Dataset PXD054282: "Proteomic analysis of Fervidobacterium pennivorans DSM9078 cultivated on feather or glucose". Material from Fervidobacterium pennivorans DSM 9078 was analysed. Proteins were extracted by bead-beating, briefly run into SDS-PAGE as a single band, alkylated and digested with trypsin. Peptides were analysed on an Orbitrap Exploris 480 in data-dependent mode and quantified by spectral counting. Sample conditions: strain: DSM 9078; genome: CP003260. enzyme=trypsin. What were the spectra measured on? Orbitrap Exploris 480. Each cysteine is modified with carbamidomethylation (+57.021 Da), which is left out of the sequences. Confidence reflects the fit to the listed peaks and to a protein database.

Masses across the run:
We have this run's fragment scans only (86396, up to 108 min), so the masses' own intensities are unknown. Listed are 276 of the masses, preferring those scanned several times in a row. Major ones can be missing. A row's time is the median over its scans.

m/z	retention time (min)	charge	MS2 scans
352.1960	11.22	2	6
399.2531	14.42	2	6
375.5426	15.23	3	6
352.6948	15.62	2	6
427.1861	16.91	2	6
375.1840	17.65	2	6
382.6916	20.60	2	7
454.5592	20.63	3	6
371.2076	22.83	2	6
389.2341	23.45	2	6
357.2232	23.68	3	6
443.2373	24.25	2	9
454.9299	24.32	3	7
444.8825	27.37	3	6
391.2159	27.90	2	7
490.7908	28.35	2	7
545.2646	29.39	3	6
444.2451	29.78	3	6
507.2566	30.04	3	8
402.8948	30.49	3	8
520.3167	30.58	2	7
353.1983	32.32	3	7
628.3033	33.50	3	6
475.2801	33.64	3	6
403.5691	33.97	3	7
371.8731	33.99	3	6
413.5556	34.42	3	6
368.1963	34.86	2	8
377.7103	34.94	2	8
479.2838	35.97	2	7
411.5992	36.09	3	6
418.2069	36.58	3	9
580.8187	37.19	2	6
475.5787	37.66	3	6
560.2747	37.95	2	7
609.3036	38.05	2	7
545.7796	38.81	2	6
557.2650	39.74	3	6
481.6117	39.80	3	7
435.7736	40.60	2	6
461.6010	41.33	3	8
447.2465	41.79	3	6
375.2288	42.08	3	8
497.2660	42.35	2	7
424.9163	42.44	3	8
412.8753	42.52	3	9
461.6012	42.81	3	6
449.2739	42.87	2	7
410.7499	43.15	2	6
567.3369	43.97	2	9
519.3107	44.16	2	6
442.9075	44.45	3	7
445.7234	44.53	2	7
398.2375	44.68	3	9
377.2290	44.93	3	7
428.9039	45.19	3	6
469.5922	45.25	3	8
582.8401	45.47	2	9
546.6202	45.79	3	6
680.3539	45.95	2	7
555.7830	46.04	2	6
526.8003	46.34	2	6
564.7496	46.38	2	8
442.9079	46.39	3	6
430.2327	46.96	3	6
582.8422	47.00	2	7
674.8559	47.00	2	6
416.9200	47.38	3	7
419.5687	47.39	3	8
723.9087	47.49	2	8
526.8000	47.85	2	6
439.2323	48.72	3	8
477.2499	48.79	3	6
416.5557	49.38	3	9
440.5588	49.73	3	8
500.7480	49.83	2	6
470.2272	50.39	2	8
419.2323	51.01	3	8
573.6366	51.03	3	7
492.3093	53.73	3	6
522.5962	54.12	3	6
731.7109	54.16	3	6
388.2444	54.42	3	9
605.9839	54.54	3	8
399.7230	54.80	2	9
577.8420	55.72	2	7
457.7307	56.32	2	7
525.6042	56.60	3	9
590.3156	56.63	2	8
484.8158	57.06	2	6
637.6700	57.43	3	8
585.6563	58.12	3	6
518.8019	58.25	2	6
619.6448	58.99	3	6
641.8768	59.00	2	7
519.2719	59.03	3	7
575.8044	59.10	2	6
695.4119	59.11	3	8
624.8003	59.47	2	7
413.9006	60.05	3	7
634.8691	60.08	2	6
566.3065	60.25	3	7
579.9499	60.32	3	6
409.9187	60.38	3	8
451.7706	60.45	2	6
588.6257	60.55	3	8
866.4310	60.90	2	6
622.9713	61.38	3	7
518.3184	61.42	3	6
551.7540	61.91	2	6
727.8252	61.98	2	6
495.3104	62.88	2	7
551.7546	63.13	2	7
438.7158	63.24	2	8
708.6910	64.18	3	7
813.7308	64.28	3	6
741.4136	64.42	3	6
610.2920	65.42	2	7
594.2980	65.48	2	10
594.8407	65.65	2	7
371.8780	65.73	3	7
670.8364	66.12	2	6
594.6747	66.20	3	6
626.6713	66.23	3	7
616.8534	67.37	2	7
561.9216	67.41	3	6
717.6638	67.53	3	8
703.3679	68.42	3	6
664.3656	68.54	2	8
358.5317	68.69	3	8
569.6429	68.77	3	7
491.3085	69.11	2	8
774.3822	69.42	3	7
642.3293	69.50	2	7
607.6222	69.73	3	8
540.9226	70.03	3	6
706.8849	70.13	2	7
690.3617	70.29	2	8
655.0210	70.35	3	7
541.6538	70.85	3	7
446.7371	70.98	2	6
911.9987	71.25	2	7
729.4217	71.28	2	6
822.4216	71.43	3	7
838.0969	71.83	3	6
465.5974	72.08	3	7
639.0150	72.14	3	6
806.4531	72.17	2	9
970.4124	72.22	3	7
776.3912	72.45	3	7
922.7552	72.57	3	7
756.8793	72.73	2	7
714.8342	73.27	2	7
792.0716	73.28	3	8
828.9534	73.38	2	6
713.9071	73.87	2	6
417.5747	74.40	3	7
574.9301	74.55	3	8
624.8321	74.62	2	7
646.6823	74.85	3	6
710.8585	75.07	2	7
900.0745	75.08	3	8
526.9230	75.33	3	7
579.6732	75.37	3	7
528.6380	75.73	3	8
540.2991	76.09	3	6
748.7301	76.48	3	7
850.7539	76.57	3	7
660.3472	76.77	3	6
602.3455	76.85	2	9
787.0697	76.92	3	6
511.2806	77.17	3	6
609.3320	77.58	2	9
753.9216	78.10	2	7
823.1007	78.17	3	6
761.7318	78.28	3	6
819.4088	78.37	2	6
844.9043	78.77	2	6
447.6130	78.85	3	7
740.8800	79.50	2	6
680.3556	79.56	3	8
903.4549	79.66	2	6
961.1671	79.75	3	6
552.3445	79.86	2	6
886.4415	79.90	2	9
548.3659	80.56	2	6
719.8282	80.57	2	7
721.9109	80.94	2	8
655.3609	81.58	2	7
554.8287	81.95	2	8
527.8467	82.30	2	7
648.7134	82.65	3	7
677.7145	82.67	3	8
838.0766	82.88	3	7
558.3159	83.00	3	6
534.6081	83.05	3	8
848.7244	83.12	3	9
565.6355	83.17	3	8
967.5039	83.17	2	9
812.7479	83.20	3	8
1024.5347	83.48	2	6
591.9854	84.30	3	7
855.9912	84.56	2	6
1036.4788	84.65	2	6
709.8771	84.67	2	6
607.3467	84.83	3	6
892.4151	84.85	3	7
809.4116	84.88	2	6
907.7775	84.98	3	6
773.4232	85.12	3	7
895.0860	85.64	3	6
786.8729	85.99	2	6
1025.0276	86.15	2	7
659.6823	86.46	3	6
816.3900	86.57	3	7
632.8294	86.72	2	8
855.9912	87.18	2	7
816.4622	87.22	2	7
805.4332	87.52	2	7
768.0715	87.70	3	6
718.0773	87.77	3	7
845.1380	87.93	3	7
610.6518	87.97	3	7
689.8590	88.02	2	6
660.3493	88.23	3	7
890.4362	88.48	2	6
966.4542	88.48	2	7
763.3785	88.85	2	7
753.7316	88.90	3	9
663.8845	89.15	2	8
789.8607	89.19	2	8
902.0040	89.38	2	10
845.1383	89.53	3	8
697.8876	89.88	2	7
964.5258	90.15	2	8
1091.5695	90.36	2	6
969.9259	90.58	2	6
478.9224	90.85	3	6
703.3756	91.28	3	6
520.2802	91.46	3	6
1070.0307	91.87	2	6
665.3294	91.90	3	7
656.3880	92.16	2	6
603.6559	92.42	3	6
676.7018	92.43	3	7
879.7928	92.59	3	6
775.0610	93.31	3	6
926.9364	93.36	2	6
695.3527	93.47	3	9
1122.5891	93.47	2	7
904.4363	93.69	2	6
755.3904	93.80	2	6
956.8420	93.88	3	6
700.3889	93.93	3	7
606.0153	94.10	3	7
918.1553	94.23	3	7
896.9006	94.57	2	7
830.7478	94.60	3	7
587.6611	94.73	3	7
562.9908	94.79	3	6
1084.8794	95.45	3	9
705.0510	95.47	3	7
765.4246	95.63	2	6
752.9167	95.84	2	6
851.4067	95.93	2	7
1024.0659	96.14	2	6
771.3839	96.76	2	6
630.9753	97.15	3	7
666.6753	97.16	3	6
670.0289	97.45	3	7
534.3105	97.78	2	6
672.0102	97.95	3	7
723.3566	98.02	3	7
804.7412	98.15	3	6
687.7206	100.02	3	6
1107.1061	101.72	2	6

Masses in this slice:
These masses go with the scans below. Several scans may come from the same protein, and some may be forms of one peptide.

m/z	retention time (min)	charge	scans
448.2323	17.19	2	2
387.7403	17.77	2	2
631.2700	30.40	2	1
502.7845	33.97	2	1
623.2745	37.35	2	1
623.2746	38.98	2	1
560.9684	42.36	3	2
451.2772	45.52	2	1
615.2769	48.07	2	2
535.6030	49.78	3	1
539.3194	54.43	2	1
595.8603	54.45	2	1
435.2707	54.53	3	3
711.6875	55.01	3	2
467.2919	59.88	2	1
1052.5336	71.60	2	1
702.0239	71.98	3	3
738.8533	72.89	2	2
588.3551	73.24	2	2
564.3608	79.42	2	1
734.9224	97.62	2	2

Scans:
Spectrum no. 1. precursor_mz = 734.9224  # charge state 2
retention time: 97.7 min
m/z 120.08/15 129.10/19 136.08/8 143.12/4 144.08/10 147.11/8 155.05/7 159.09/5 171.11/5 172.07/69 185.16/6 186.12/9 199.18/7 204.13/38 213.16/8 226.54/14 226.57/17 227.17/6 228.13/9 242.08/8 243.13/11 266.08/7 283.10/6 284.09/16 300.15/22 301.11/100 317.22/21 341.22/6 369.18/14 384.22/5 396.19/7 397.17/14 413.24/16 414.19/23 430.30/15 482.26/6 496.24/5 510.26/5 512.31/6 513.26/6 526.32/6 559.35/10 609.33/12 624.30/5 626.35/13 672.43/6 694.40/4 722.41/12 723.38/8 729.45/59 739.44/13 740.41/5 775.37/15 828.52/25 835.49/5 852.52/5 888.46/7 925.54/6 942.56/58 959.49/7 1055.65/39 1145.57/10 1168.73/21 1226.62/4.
Assigned peaks:
ion	m/z
y1	147.11
y2	204.13
y3	317.22
y4	430.30
y5	559.35
y6	672.43
y7	729.45
y8	828.52
y9	942.56
y10	1055.65
y11	1168.73
b2	172.07
b3	301.11
b4	414.19
y1-18	129.10
y2-18	186.12
y9-17	925.54
b2-17	155.05
b3-18	283.10
b3-17	284.09
b4-18	396.19
b4-17	397.17
b5-17	510.26
b6-17	624.30
a2	144.08
int(GL-28)	143.12
int(GL)	171.11
int(LL-28)	199.18
int(LL)	227.17
int(LN)	228.13
int(EL)	243.13
int(GEL)	300.15
int(LLN)	341.22
int(LNVG)	384.22
int(GELL)	413.24
ID: NGELLNVGLELIGK (near certain)
Likely co-fragmented peptide: VIIWAIPEWSTR (2+, m/z 735.91): b2 213.16, y6 775.37, y7 888.46, y8 959.49, y9 1145.57

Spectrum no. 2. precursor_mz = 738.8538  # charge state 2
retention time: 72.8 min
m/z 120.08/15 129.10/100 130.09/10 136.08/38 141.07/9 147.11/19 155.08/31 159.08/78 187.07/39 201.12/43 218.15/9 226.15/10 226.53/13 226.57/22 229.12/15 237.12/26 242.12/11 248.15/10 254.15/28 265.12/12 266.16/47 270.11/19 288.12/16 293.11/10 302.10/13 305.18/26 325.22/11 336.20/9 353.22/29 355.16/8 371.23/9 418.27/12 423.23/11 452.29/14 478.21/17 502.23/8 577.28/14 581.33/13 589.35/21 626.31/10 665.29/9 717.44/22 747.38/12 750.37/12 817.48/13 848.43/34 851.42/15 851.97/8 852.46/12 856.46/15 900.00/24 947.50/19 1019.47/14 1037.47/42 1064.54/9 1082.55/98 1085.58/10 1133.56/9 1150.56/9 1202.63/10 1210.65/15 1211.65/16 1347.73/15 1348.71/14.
Assigned peaks:
ion	m/z
y1	147.11
y4	478.21
y5	577.28
y7	747.38
y8	848.43
y9	947.50
y11	1133.56
b2	229.12
y1-18	129.10
y1-17	130.09
a2	201.12
ID: DLDGEVTAVVCGNK (very likely)

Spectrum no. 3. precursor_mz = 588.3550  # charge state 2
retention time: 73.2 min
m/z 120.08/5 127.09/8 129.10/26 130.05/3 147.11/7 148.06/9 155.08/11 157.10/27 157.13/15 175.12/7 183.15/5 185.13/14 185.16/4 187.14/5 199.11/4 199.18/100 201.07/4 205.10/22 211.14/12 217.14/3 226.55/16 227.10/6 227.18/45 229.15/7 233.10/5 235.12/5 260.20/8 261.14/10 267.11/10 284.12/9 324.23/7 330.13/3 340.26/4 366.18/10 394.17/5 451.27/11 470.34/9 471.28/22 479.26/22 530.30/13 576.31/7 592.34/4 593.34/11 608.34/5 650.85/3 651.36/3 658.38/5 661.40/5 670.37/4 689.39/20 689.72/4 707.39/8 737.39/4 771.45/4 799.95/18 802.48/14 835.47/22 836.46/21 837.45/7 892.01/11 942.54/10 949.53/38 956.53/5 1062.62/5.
Assigned peaks:
ion	m/z
y1	148.06
y2	261.14
y4	471.28
y5	608.34
y6	737.39
y7	836.46
y8	949.53
y9	1062.62
b2	227.18
b3	340.26
b7	802.48
y1-18	130.05
a2	199.18
int(PLL)	324.23
int(VEH)	366.18
int(IVEH)	479.26
ID: IIIVEHPLLE (near certain)

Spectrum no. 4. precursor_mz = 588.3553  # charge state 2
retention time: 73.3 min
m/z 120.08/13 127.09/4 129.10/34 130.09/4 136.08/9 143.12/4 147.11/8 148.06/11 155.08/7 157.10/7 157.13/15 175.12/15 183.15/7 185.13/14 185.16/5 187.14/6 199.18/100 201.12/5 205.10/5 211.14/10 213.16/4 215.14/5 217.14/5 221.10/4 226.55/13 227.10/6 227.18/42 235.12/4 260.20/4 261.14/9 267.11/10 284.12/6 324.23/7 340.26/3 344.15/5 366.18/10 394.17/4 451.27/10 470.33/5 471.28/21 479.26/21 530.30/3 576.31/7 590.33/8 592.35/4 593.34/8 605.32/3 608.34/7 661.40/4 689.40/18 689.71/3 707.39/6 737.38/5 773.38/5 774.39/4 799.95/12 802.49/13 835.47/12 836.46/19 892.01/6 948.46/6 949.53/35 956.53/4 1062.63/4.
The same precursor as scan 3 and at about the same time. Recurring here: that scan's y1, y2, y4, y5, y6, y7, y8 and y9.
Assigned peaks:
ion	m/z
y1	148.06
y2	261.14
y4	471.28
y5	608.34
y6	737.38
y7	836.46
y8	949.53
y9	1062.63
b2	227.18
b3	340.26
b7	802.49
y5-18	590.33
a2	199.18
int(PL-28)	183.15
int(IV-28)	185.16
int(PL)	211.14
int(IV)	213.16
int(HP)	235.12
int(EH)	267.11
int(PLL)	324.23
int(VEH)	366.18
int(IVEH)	479.26
ID: IIIVEHPLLE (near certain)

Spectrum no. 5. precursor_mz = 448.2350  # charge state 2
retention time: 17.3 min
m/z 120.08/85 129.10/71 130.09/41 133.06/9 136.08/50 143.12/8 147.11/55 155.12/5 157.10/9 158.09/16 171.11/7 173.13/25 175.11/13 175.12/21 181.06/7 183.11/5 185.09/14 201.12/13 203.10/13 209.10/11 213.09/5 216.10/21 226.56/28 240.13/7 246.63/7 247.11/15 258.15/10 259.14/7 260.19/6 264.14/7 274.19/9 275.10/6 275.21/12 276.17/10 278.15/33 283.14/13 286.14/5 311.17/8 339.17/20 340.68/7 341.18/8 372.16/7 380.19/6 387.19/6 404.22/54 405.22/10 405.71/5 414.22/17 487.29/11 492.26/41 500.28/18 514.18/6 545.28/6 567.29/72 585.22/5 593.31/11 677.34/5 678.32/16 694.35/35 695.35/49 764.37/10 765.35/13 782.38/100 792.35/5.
Assigned peaks:
ion	m/z
y1	175.12
y2	276.17
y4	404.22
y5	567.29
y6	695.35
y7	782.38
b2	201.12
y1-17	158.09
y2-17	259.14
y6-18	677.34
y6-17	678.32
y6-18^2+	339.17
y7-18	764.37
y7-17	765.35
b2-18	183.11
b3-18	311.17
a2	173.13
int(SQ)	216.10
Imm-Y	136.08
ID: ISQYGATR (near certain)

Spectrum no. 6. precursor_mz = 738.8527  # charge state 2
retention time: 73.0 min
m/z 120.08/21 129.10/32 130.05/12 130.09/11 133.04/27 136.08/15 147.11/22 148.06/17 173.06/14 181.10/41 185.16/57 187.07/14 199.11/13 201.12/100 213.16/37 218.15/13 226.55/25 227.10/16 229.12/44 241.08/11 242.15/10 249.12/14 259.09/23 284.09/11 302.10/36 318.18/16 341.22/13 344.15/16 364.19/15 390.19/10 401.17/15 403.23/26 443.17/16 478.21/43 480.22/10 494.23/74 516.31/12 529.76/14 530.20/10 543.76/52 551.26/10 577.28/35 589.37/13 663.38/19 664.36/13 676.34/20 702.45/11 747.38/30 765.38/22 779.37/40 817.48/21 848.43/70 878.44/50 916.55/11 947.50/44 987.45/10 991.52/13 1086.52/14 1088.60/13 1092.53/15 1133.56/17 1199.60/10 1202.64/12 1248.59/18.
Same precursor as scan 2 and at about the same time. The peaks in common include scan 2's b2, y1, y4, y5, y7, y8, y9 and y11.
Assigned peaks:
ion	m/z
y1	147.11
y3	318.18
y4	478.21
y5	577.28
y6	676.34
y7	747.38
y8	848.43
y9	947.50
y11	1133.56
y12	1248.59
b2	229.12
b3	344.15
b4	401.17
y1-18	129.10
y1-17	130.09
y10-18^2+	529.76
a2	201.12
int(DGE-18)	284.09
int(DGE)	302.10
Imm-C(cam)	133.04
ID: DLDGEVTAVVCGNK (near certain)

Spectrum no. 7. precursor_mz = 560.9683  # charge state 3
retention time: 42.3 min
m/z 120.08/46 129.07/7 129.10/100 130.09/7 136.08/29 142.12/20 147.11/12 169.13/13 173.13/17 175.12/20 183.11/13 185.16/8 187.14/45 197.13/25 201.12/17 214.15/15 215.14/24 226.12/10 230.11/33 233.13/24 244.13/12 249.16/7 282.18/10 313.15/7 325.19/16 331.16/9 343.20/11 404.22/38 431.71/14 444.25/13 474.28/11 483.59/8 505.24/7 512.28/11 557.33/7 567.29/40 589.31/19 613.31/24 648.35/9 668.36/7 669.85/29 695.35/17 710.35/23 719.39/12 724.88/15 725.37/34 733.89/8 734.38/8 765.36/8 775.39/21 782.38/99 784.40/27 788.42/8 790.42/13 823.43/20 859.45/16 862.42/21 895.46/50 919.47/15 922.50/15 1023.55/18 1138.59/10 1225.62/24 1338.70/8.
Relative to scan 5, the neutral mass is about 785.43 Da heavier. The peaks in common include that scan's y1, y4, y5, y6 and y7.
Assigned peaks:
ion	m/z
y1	175.12
y4	404.22
y5	567.29
y6	695.35
y7	782.38
y8	895.46
y9	1023.55
y9^2+	512.28
y10	1138.59
y11	1225.62
y11^2+	613.31
y12	1338.70
y12^2+	669.85
y13^2+	733.89
y14^2+	784.40
b2	215.14
b3	343.20
y7-17	765.36
y13-18^2+	724.88
y13-17^2+	725.37
b2-18	197.13
b3-18	325.19
a2	187.14
int(GA)	129.07
int(TQ)	230.11
int(DK)	244.13
int(SDK-18)	313.15
int(SDK)	331.16
int(LSDK)	444.25
Imm-Y	136.08
y13^2+ M+1	734.38
ID: ITQLSDKISQYGATR (near certain)
Likely co-fragmented peptide: VTEAAALMASR (2+, m/z 560.29): b2 201.12, y6 648.35, y7 719.39, y8 790.42, y9 919.47

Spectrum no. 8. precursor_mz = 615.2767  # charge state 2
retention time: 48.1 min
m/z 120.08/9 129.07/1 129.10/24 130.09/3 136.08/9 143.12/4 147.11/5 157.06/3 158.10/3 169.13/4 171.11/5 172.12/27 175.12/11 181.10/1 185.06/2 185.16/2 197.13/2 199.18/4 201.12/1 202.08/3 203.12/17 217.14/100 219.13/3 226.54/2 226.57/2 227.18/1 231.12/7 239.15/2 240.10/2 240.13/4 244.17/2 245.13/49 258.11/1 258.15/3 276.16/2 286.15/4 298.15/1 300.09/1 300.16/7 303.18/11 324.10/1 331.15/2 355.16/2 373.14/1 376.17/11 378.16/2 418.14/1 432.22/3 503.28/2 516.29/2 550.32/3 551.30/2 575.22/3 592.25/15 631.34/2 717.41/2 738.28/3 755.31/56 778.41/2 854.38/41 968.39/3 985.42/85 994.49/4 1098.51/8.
Assigned peaks:
ion	m/z
y1	175.12
y2	303.18
y3	432.22
y4	592.25
y5	755.31
y5^2+	378.16
y6	854.38
y7	985.42
y8	1098.51
b2	245.13
b3	376.17
y2-17	286.15
y4-17	575.22
y5-17	738.28
y7-17	968.39
a2	217.14
int(MV-28)	203.12
int(MV)	231.12
int(EQ-18)	240.10
int(EQ)	258.11
int(YC)	324.10
int(CEQ)	418.14
Imm-Y	136.08
ID: MIMVYCEQR (near certain)

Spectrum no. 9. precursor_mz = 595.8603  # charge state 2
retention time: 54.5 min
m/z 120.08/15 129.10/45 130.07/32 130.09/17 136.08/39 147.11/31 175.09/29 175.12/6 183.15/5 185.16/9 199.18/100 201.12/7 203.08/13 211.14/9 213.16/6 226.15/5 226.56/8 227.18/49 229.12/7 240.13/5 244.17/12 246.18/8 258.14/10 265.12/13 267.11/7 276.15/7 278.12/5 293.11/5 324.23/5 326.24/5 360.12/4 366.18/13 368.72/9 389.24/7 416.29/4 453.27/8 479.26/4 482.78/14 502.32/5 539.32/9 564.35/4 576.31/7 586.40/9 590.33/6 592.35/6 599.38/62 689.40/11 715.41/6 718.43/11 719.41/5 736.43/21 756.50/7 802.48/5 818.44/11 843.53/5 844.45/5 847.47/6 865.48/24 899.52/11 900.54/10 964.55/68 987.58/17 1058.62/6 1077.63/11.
Assigned peaks:
ion	m/z
y1	147.11
y2	276.15
y3	389.24
y4	502.32
y5	599.38
y6	736.43
y6^2+	368.72
y7	865.48
y8	964.55
y8^2+	482.78
y9	1077.63
y9^2+	539.32
b2	227.18
b3	326.24
b5	592.35
b6	689.40
b7	802.48
y1-18	129.10
y1-17	130.09
y2-18	258.14
y6-18	718.43
y6-17	719.41
y7-18	847.47
a2	199.18
a5	564.35
int(PL-28)	183.15
int(IV-28)	185.16
int(VE-28)	201.12
int(PL)	211.14
int(IV)	213.16
int(VE)	229.12
int(EH)	267.11
int(PLL)	324.23
int(VEH)	366.18
int(PLLE)	453.27
int(IVEH)	479.26
ID: IIVEHPLLEK (near certain)

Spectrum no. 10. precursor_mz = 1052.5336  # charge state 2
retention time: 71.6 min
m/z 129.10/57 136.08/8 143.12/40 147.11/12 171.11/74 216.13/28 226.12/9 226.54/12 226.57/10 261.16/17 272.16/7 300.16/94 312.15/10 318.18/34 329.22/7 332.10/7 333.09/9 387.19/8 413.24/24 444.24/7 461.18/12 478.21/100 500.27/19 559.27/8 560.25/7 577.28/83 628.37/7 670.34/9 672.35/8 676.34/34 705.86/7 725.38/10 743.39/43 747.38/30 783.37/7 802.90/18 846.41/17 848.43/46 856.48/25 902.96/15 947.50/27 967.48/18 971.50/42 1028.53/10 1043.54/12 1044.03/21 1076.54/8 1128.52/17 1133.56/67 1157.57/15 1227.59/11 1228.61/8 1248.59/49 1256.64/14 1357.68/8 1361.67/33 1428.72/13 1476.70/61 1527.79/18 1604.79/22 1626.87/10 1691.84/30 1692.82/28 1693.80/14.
Compared with scan 2, this peptide measures about 627.36 Da heavier. Shared peaks include that scan's y1, y4, y5, y7, y8, y9 and y11. Shifted by that mass: scan 2's b2 to 856.48 (b8 here).
Assigned peaks:
ion	m/z
y1	147.11
y2	261.16
y3	318.18
y4	478.21
y5	577.28
y6	676.34
y7	747.38
y8	848.43
y9	947.50
y10	1076.54
y11	1133.56
y12	1248.59
y13	1361.67
y14	1476.70
y15	1604.79
y15^2+	802.90
y16	1691.84
y16^2+	846.41
y17^2+	902.96
y18^2+	967.48
b2	171.11
b3	300.16
b4	413.24
b5	500.27
b6	628.37
b7	743.39
b8	856.48
b9	971.50
b10	1028.53
b11	1157.57
b12	1256.64
b13	1357.68
b14	1428.72
b15	1527.79
b16	1626.87
y1-18	129.10
y4-17	461.18
y5-17	560.25
b7-18	725.38
b13-18^2+	670.34
b14-18^2+	705.86
a2	143.12
a3	272.16
int(SK)	216.13
int(LSK)	329.22
int(CGN)	332.10
int(GEVT)	387.19
int(LSKD)	444.24
ID: AVELSKDLDGEVTAVVCGNK (near certain)

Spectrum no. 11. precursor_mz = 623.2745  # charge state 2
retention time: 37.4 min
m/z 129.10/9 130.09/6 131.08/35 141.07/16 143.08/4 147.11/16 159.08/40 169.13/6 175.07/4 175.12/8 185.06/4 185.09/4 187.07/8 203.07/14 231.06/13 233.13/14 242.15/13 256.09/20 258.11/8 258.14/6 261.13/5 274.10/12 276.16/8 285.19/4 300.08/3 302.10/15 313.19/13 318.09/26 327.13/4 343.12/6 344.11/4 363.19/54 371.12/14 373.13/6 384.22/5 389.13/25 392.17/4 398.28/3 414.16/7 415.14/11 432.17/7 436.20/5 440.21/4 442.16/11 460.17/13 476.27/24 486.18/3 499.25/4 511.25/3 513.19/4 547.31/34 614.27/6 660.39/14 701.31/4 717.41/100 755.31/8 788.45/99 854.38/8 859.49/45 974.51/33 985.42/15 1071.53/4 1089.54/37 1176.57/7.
Against scan 8, this peptide measures about 16.00 Da heavier. Recurring here: scan 8's y1, y5, y6 and y7. Moved by the same mass: that scan's b2 to 261.13, b3 to 392.17.
Assigned peaks:
ion	m/z
y1	175.12
y5	755.31
y6	854.38
y7	985.42
b2	261.13
b3	392.17
a2	233.13
parent-18^2+	614.27
ID: M[+15.9949]IMVYCEQR (very likely)

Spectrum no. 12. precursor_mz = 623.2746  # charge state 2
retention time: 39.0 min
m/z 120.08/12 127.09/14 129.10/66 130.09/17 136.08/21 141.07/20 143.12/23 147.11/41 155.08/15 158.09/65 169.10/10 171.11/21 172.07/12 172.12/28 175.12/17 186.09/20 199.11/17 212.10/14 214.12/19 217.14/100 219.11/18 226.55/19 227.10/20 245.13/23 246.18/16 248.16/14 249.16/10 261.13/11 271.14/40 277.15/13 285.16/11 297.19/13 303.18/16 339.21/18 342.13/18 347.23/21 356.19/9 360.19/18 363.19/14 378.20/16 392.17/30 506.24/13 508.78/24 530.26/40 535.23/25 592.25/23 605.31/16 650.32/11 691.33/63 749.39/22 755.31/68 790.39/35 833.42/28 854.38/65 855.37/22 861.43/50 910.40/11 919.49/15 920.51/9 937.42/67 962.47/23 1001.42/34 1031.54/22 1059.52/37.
Same precursor as scan 11, but 2 min later. A modification may sit on another residue here, which would move the fragments between the two sites. Recurring here: scan 11's b3, y1, y5 and y6.
Assigned peaks:
ion	m/z
y1	175.12
y2	303.18
y4	592.25
y5	755.31
y6	854.38
y7	1001.42
b2	245.13
b3	392.17
y1-17	158.09
y7-64	937.42
a2	217.14
int(IM[+15.9949]V)	360.19
Imm-Y	136.08
ID: MIM[+15.9949]VYCEQR (near certain)
Likely co-fragmented peptide: NAPEDIVEETK (2+, m/z 622.80): y1 147.11, b2 186.09, y2 248.16, y4 506.24, y7 833.42, y8 962.47, y9 1059.52

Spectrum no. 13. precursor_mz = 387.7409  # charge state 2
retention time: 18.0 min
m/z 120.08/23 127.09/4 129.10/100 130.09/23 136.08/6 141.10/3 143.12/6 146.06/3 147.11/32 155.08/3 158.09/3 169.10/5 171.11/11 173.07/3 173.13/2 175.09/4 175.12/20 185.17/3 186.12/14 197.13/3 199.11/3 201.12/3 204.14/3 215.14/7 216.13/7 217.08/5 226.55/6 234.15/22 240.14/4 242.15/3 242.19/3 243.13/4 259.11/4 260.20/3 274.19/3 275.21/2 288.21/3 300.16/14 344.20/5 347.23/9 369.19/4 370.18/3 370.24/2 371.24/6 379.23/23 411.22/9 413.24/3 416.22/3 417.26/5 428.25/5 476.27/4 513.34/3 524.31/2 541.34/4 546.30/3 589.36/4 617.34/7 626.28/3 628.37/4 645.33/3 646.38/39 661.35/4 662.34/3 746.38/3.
Assigned peaks:
ion	m/z
y1	147.11
y2	234.15
y3	347.23
y4	476.27
y5	589.36
y6	646.38
b2	186.12
b4	428.25
b5	541.34
b6	628.37
y1-18	129.10
y1-17	130.09
y2-18	216.13
b2-17	169.10
b4-17	411.22
b5-17	524.31
a5	513.34
parent-17^2+	379.23
int(GLE)	300.16
int(GLEI)	413.24
ID: KGLEISK (very likely)

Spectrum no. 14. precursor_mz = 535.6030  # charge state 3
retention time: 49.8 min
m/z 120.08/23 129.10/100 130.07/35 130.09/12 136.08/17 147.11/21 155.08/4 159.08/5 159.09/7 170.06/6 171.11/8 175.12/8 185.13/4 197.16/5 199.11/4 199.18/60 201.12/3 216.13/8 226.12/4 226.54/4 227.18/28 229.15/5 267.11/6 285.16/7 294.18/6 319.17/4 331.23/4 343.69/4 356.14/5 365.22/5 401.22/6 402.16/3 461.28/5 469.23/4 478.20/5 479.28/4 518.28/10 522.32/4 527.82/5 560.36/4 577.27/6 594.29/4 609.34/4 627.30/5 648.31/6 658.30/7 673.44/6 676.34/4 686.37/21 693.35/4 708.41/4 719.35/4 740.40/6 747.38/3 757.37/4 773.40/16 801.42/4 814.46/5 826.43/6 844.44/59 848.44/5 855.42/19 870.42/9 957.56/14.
Relative to scan 2, the neutral mass is about 128.09 Da heavier. The peaks in common include scan 2's y1, y4, y5, y7 and y8.
Assigned peaks:
ion	m/z
y1	147.11
y4	478.20
y5	577.27
y6	676.34
y7	747.38
y8	848.44
b6	658.30
b7	757.37
y1-18	129.10
y1-17	130.09
b2-18	226.12
a2	216.13
ID: KDLDGEVTAVVCGNK (very likely)

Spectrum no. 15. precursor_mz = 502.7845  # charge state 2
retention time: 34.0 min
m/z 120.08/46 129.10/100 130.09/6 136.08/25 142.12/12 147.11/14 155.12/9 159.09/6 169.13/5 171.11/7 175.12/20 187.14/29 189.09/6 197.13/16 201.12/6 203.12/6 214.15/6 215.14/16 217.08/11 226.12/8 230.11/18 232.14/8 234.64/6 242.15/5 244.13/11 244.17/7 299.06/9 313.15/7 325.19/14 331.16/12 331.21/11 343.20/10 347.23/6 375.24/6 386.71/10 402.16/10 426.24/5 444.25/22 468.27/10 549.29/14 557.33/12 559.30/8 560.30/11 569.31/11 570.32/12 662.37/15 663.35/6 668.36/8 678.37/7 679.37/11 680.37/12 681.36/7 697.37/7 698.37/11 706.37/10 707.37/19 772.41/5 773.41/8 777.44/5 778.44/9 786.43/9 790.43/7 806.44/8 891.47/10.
Compared with scan 7, this peptide measures about 676.33 Da lighter. The peaks in common include scan 7's b2 and b3. Moved by the same mass: scan 7's y9 to 347.23 (y3 here), y11 to 549.29 (y5 here), y12 to 662.37 (y6 here).
Assigned peaks:
ion	m/z
y3	347.23
y5	549.29
y6	662.37
y7	790.43
y8	891.47
b2	215.14
b3	343.20
b7	786.43
y2-18	201.12
y4-18	444.25
y7-18	772.41
y7-17	773.41
y7-18^2+	386.71
b2-18	197.13
b3-18	325.19
a2	187.14
int(SDK-18)	313.15
int(SDK)	331.16
ID: ITQLSDKIS (near certain)

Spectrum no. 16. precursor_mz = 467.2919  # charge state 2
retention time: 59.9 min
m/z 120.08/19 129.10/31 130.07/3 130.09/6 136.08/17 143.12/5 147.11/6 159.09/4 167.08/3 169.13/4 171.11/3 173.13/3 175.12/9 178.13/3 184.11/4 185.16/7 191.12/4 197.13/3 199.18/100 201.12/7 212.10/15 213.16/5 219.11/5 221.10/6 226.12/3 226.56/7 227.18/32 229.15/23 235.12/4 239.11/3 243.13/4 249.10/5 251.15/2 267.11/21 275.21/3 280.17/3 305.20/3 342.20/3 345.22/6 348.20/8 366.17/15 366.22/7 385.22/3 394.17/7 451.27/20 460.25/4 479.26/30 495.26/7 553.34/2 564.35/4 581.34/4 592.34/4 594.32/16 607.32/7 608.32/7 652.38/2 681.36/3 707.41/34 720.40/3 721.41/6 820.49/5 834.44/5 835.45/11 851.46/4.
Compared with scan 3, this peptide measures about 242.13 Da lighter. Recurring here: that scan's b2. Shifted by that mass: scan 3's y4 to 229.15 (y2 here), y6 to 495.26 (y4 here), y7 to 594.32 (y5 here), y8 to 707.41 (y6 here), y9 to 820.49 (y7 here).
Assigned peaks:
ion	m/z
y2	229.15
y4	495.26
y5	594.32
y6	707.41
y7	820.49
b2	227.18
y3-18	348.20
a2	199.18
int(IVE)	342.20
int(IVEH)	479.26
ID: IIIVEHPL (near certain)

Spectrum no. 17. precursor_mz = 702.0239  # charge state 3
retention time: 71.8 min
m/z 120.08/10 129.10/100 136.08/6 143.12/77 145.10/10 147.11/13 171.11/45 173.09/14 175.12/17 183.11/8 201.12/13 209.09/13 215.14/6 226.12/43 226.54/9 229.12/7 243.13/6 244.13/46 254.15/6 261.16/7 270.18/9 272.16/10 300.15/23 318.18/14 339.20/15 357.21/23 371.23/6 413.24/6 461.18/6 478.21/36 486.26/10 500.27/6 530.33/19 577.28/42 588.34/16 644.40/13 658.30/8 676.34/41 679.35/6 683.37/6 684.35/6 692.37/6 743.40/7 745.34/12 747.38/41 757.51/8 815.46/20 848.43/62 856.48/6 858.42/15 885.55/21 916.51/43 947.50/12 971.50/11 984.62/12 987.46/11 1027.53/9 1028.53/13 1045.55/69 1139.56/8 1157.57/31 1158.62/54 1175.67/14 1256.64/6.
The same neutral mass as scan 10, in a different charge state and at about the same time. Shared peaks include scan 10's y2, y3, y4, y5, y6, y7, y8 and y9.
Assigned peaks:
ion	m/z
y1	147.11
y2	261.16
y3	318.18
y4	478.21
y5	577.28
y6	676.34
y7	747.38
y8	848.43
y9	947.50
b2	171.11
b3	300.15
b4	413.24
b5	500.27
b7	743.40
b8	856.48
b9	971.50
b9^2+	486.26
b10	1028.53
b11	1157.57
b12	1256.64
b13^2+	679.35
y1-18	129.10
y2-17	244.13
y4-17	461.18
b11-18	1139.56
a2	143.12
a3	272.16
int(TA-28)	145.10
int(TA)	173.09
int(LS-18)	183.11
int(LS)	201.12
int(EL-28)	215.14
int(VE)	229.12
int(EL)	243.13
int(AVV)	270.18
int(KDL)	357.21
int(VTAV)	371.23
ID: AVELSKDLDGEVTAVVCGNK (near certain)

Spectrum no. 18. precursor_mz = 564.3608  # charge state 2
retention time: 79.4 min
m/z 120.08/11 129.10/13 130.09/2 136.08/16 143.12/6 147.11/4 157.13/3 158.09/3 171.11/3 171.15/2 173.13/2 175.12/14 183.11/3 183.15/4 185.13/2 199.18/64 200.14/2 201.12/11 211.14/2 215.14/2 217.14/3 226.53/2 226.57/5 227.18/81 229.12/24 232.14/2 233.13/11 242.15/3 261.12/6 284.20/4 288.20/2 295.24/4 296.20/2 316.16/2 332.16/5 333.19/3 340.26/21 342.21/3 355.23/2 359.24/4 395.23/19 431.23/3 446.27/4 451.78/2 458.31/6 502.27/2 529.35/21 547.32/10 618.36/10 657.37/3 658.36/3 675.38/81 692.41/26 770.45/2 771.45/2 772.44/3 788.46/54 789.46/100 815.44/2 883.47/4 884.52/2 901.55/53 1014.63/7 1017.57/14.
Assigned peaks:
ion	m/z
y1	175.12
y2	232.14
y3	333.19
y4	446.27
y5	547.32
y6	618.36
y7	675.38
y8	788.46
y9	901.55
y10	1014.63
b2	227.18
b3	340.26
y1-17	158.09
y3-17	316.16
y7-18	657.37
y7-17	658.36
y8-18	770.45
y9-17	884.52
a2	199.18
int(LG-28)	143.12
int(LG)	171.11
int(TL)	215.14
int(LGA)	242.15
int(LLG)	284.20
int(LLGA)	355.23
ID: ILLLGATLTGR (near certain)

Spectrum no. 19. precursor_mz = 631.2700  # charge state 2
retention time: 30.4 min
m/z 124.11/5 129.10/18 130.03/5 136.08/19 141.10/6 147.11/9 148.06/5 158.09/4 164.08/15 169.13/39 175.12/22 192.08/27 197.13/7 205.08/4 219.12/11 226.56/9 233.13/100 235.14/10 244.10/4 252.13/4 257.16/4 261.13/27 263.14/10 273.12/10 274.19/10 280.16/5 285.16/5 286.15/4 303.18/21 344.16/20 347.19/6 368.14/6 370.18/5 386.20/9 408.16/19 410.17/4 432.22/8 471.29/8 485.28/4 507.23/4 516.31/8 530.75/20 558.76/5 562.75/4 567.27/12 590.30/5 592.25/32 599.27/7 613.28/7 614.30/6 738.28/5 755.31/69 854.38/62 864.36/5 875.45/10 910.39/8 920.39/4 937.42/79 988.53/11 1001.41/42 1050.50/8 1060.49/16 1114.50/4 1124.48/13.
Relative to scan 12, this peptide measures about 15.99 Da heavier. The peaks in common include scan 12's y1, y2, y4, y5, y6 and y7. Moved by the same mass: scan 12's b2 to 261.13, b3 to 408.16.
Assigned peaks:
ion	m/z
y1	175.12
y2	303.18
y3	432.22
y4	592.25
y5	755.31
y6	854.38
y7	1001.41
y8	1114.50
b2	261.13
b3	408.16
b4	507.23
y1-17	158.09
y2-17	286.15
y5-17	738.28
y7-64	937.42
y8-64	1050.50
b2-64	197.13
b3-64	344.16
a2	233.13
parent-64^2+	599.27
int(VY-28)	235.14
int(VY)	263.14
int(M[+15.9949]VY)	410.17
Imm-Y	136.08
ID: M[+15.9949]IM[+15.9949]VYCEQR (near certain)

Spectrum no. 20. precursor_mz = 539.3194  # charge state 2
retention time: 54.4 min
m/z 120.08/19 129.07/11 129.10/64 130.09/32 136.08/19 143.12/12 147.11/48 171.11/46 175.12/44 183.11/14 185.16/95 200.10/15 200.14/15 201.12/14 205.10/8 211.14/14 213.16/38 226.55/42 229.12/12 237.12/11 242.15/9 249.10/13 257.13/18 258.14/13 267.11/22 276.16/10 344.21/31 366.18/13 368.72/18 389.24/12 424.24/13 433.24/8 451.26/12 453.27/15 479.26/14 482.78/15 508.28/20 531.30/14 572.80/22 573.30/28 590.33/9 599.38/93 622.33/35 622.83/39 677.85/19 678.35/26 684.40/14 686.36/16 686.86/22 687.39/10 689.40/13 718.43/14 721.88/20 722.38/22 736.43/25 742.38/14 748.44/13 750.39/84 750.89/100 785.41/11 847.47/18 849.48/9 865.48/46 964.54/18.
Against scan 9, this peptide measures about 113.08 Da lighter. The peaks in common include that scan's y2, y3, y5, y6, y6^2+, y7, y8 and y8^2+. Shifted by that mass: that scan's b3 to 213.16 (b2 here), b5 to 479.26 (b4 here), b7 to 689.40 (b6 here).
Assigned peaks:
ion	m/z
y1	147.11
y2	276.16
y3	389.24
y5	599.38
y6	736.43
y6^2+	368.72
y7	865.48
y7^2+	433.24
y8	964.54
y8^2+	482.78
b2	213.16
b4	479.26
b6	689.40
y1-18	129.10
y1-17	130.09
y2-18	258.14
y6-18	718.43
y7-18	847.47
y7-18^2+	424.24
a2	185.16
a4	451.26
int(VEH)	366.18
int(PLLE)	453.27
ID: IVEHPLLEK (near certain)

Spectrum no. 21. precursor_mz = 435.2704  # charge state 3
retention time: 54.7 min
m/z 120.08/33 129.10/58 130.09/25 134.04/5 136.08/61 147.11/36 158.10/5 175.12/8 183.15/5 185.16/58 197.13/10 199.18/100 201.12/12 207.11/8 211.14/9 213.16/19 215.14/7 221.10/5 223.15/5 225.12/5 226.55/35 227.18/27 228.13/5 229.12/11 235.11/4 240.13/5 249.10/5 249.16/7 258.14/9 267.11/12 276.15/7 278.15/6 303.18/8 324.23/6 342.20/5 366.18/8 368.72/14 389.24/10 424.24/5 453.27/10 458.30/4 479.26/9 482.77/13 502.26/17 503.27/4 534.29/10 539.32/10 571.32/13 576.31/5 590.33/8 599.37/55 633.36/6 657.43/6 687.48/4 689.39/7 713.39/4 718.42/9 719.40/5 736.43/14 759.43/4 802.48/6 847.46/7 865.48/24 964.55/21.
Against scan 9, this peptide measures about 113.08 Da heavier. Shared peaks include scan 9's y3, y5, y6, y6^2+, y7, y8, y8^2+ and y9^2+. Shifted by that mass: that scan's b6 to 802.48 (b7 here).
Assigned peaks:
ion	m/z
y1	147.11
y2	276.15
y3	389.24
y5	599.37
y6	736.43
y6^2+	368.72
y7	865.48
y8	964.55
y8^2+	482.77
y9^2+	539.32
b2	227.18
b7	802.48
y1-18	129.10
y1-17	130.09
y2-18	258.14
y6-18	718.42
y6-17	719.40
y7-18^2+	424.24
a2	199.18
int(PL-28)	183.15
int(IV-28)	185.16
int(VE-28)	201.12
int(PL)	211.14
int(IV)	213.16
int(VE)	229.12
int(EH-18)	249.10
int(EH)	267.11
int(PLL)	324.23
int(IVE)	342.20
int(VEH)	366.18
int(PLLE)	453.27
int(IVEH)	479.26
ID: IIIVEHPLLEK (near certain)

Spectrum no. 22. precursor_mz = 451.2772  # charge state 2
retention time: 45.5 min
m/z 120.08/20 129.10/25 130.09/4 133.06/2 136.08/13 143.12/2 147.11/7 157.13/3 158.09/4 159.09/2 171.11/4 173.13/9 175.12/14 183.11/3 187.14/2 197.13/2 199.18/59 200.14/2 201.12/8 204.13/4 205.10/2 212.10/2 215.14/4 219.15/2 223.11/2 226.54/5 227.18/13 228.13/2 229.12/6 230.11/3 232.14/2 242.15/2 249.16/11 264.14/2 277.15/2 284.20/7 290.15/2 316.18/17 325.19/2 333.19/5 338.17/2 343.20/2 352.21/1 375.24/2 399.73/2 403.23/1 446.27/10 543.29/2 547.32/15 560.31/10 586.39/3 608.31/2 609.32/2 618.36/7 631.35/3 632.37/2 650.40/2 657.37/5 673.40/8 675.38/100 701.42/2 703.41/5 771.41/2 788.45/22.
Compared with scan 18, the neutral mass is about 226.17 Da lighter. Shared peaks include that scan's b2, y1, y2, y3, y4, y5, y6 and y7.
Assigned peaks:
ion	m/z
y1	175.12
y2	232.14
y3	333.19
y4	446.27
y5	547.32
y6	618.36
y7	675.38
b2	227.18
b3	284.20
y1-17	158.09
y7-18	657.37
a2	199.18
int(LG-28)	143.12
int(LG)	171.11
int(TL-28)	187.14
int(TL-18)	197.13
int(GAT-18)	212.10
int(TL)	215.14
int(GAT)	230.11
int(LGA)	242.15
int(LGAT)	343.20
ID: LLGATLTGR (near certain)

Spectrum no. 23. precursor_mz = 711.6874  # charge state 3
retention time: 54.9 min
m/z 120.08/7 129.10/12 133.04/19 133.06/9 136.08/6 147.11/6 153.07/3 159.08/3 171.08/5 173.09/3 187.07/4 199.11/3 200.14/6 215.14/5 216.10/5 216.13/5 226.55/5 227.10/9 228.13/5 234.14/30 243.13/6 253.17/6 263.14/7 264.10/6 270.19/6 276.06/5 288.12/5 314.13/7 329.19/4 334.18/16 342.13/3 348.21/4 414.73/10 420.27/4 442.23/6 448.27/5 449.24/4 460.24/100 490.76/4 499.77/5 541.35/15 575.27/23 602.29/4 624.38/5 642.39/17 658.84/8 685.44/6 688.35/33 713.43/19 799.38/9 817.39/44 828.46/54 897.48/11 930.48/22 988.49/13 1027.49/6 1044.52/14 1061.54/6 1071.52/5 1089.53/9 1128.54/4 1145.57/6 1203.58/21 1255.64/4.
Assigned peaks:
ion	m/z
y1	147.11
y2	234.14
y4	460.24
y5	575.27
y6	688.35
y7	817.39
y8	930.48
y9	1044.52
y10	1145.57
b2	270.19
b5	541.35
b6	642.39
b7	713.43
b8	828.46
b8^2+	414.73
b9	988.49
b10	1089.53
b11	1203.58
b11^2+	602.29
b12^2+	658.84
y1-18	129.10
y2-18	216.13
y3-18^2+	173.09
y4-18	442.23
y7-18	799.38
y9-17	1027.49
y10-17	1128.54
b2-17	253.17
b6-18	624.38
b7-18^2+	348.21
b10-18	1071.52
a7	685.44
a10	1061.54
int(TG)	159.08
int(AD)	187.07
int(PE-28)	199.11
int(NL-28)	200.14
int(LT)	215.14
int(TN)	216.10
int(PE)	227.10
int(NL)	228.13
int(LE)	243.13
int(DC)	276.06
int(TAD)	288.12
int(PES)	314.13
int(DPE)	342.13
Imm-C(cam)	133.04
ID: LRTGLTADCTNLEIDPESK (near certain)

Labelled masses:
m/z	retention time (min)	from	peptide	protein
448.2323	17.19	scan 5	ISQYGATR	Electron transfer flavoprotein, alpha subunit (H9UCL8)
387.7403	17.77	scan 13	KGLEISK	-
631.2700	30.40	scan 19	M[+15.9949]IM[+15.9949]VYCEQR	Electron transfer flavoprotein, alpha subunit (H9UCL8)
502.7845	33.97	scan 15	ITQLSDKIS	Electron transfer flavoprotein, alpha subunit (H9UCL8)
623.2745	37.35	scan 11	M[+15.9949]IMVYCEQR	Electron transfer flavoprotein, alpha subunit (H9UCL8)
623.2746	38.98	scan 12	MIM[+15.9949]VYCEQR	Electron transfer flavoprotein, alpha subunit (H9UCL8)
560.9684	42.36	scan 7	ITQLSDKISQYGATR	Electron transfer flavoprotein, alpha subunit (H9UCL8)
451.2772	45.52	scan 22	LLGATLTGR	Electron transfer flavoprotein, alpha subunit (H9UCL8)
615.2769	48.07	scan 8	MIMVYCEQR	Electron transfer flavoprotein, alpha subunit (H9UCL8)
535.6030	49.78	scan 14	KDLDGEVTAVVCGNK	Electron transfer flavoprotein, alpha subunit (H9UCL8)
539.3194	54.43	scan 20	IVEHPLLEK	Electron transfer flavoprotein, alpha subunit (H9UCL8)
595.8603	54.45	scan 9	IIVEHPLLEK	Electron transfer flavoprotein, alpha subunit (H9UCL8)
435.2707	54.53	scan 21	IIIVEHPLLEK	Electron transfer flavoprotein, alpha subunit (H9UCL8)
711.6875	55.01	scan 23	LRTGLTADCTNLEIDPESK	Electron transfer flavoprotein, alpha subunit (H9UCL8)
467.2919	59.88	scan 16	IIIVEHPL	Electron transfer flavoprotein, alpha subunit (H9UCL8)
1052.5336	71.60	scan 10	AVELSKDLDGEVTAVVCGNK	Electron transfer flavoprotein, alpha subunit (H9UCL8)
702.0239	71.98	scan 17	AVELSKDLDGEVTAVVCGNK	Electron transfer flavoprotein, alpha subunit (H9UCL8)
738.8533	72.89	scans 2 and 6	DLDGEVTAVVCGNK	Electron transfer flavoprotein, alpha subunit (H9UCL8)
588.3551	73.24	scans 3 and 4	IIIVEHPLLE	Electron transfer flavoprotein, alpha subunit (H9UCL8)
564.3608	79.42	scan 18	ILLLGATLTGR	Electron transfer flavoprotein, alpha subunit (H9UCL8)
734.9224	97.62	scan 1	NGELLNVGLELIGK	Electron transfer flavoprotein, alpha subunit (H9UCL8)

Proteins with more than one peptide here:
- Scans 1, 2, 3, 4, 5, 6, 7, 8, 9, 10, 11, 12, 14, 15, 16, 17, 18, 19, 20, 21, 22 and 23: 16 peptides of Electron transfer flavoprotein, alpha subunit (Ferpe_1162, H9UCL8). These scans cover residues 1-69, 90-100 and 110-128 of its 334 residues.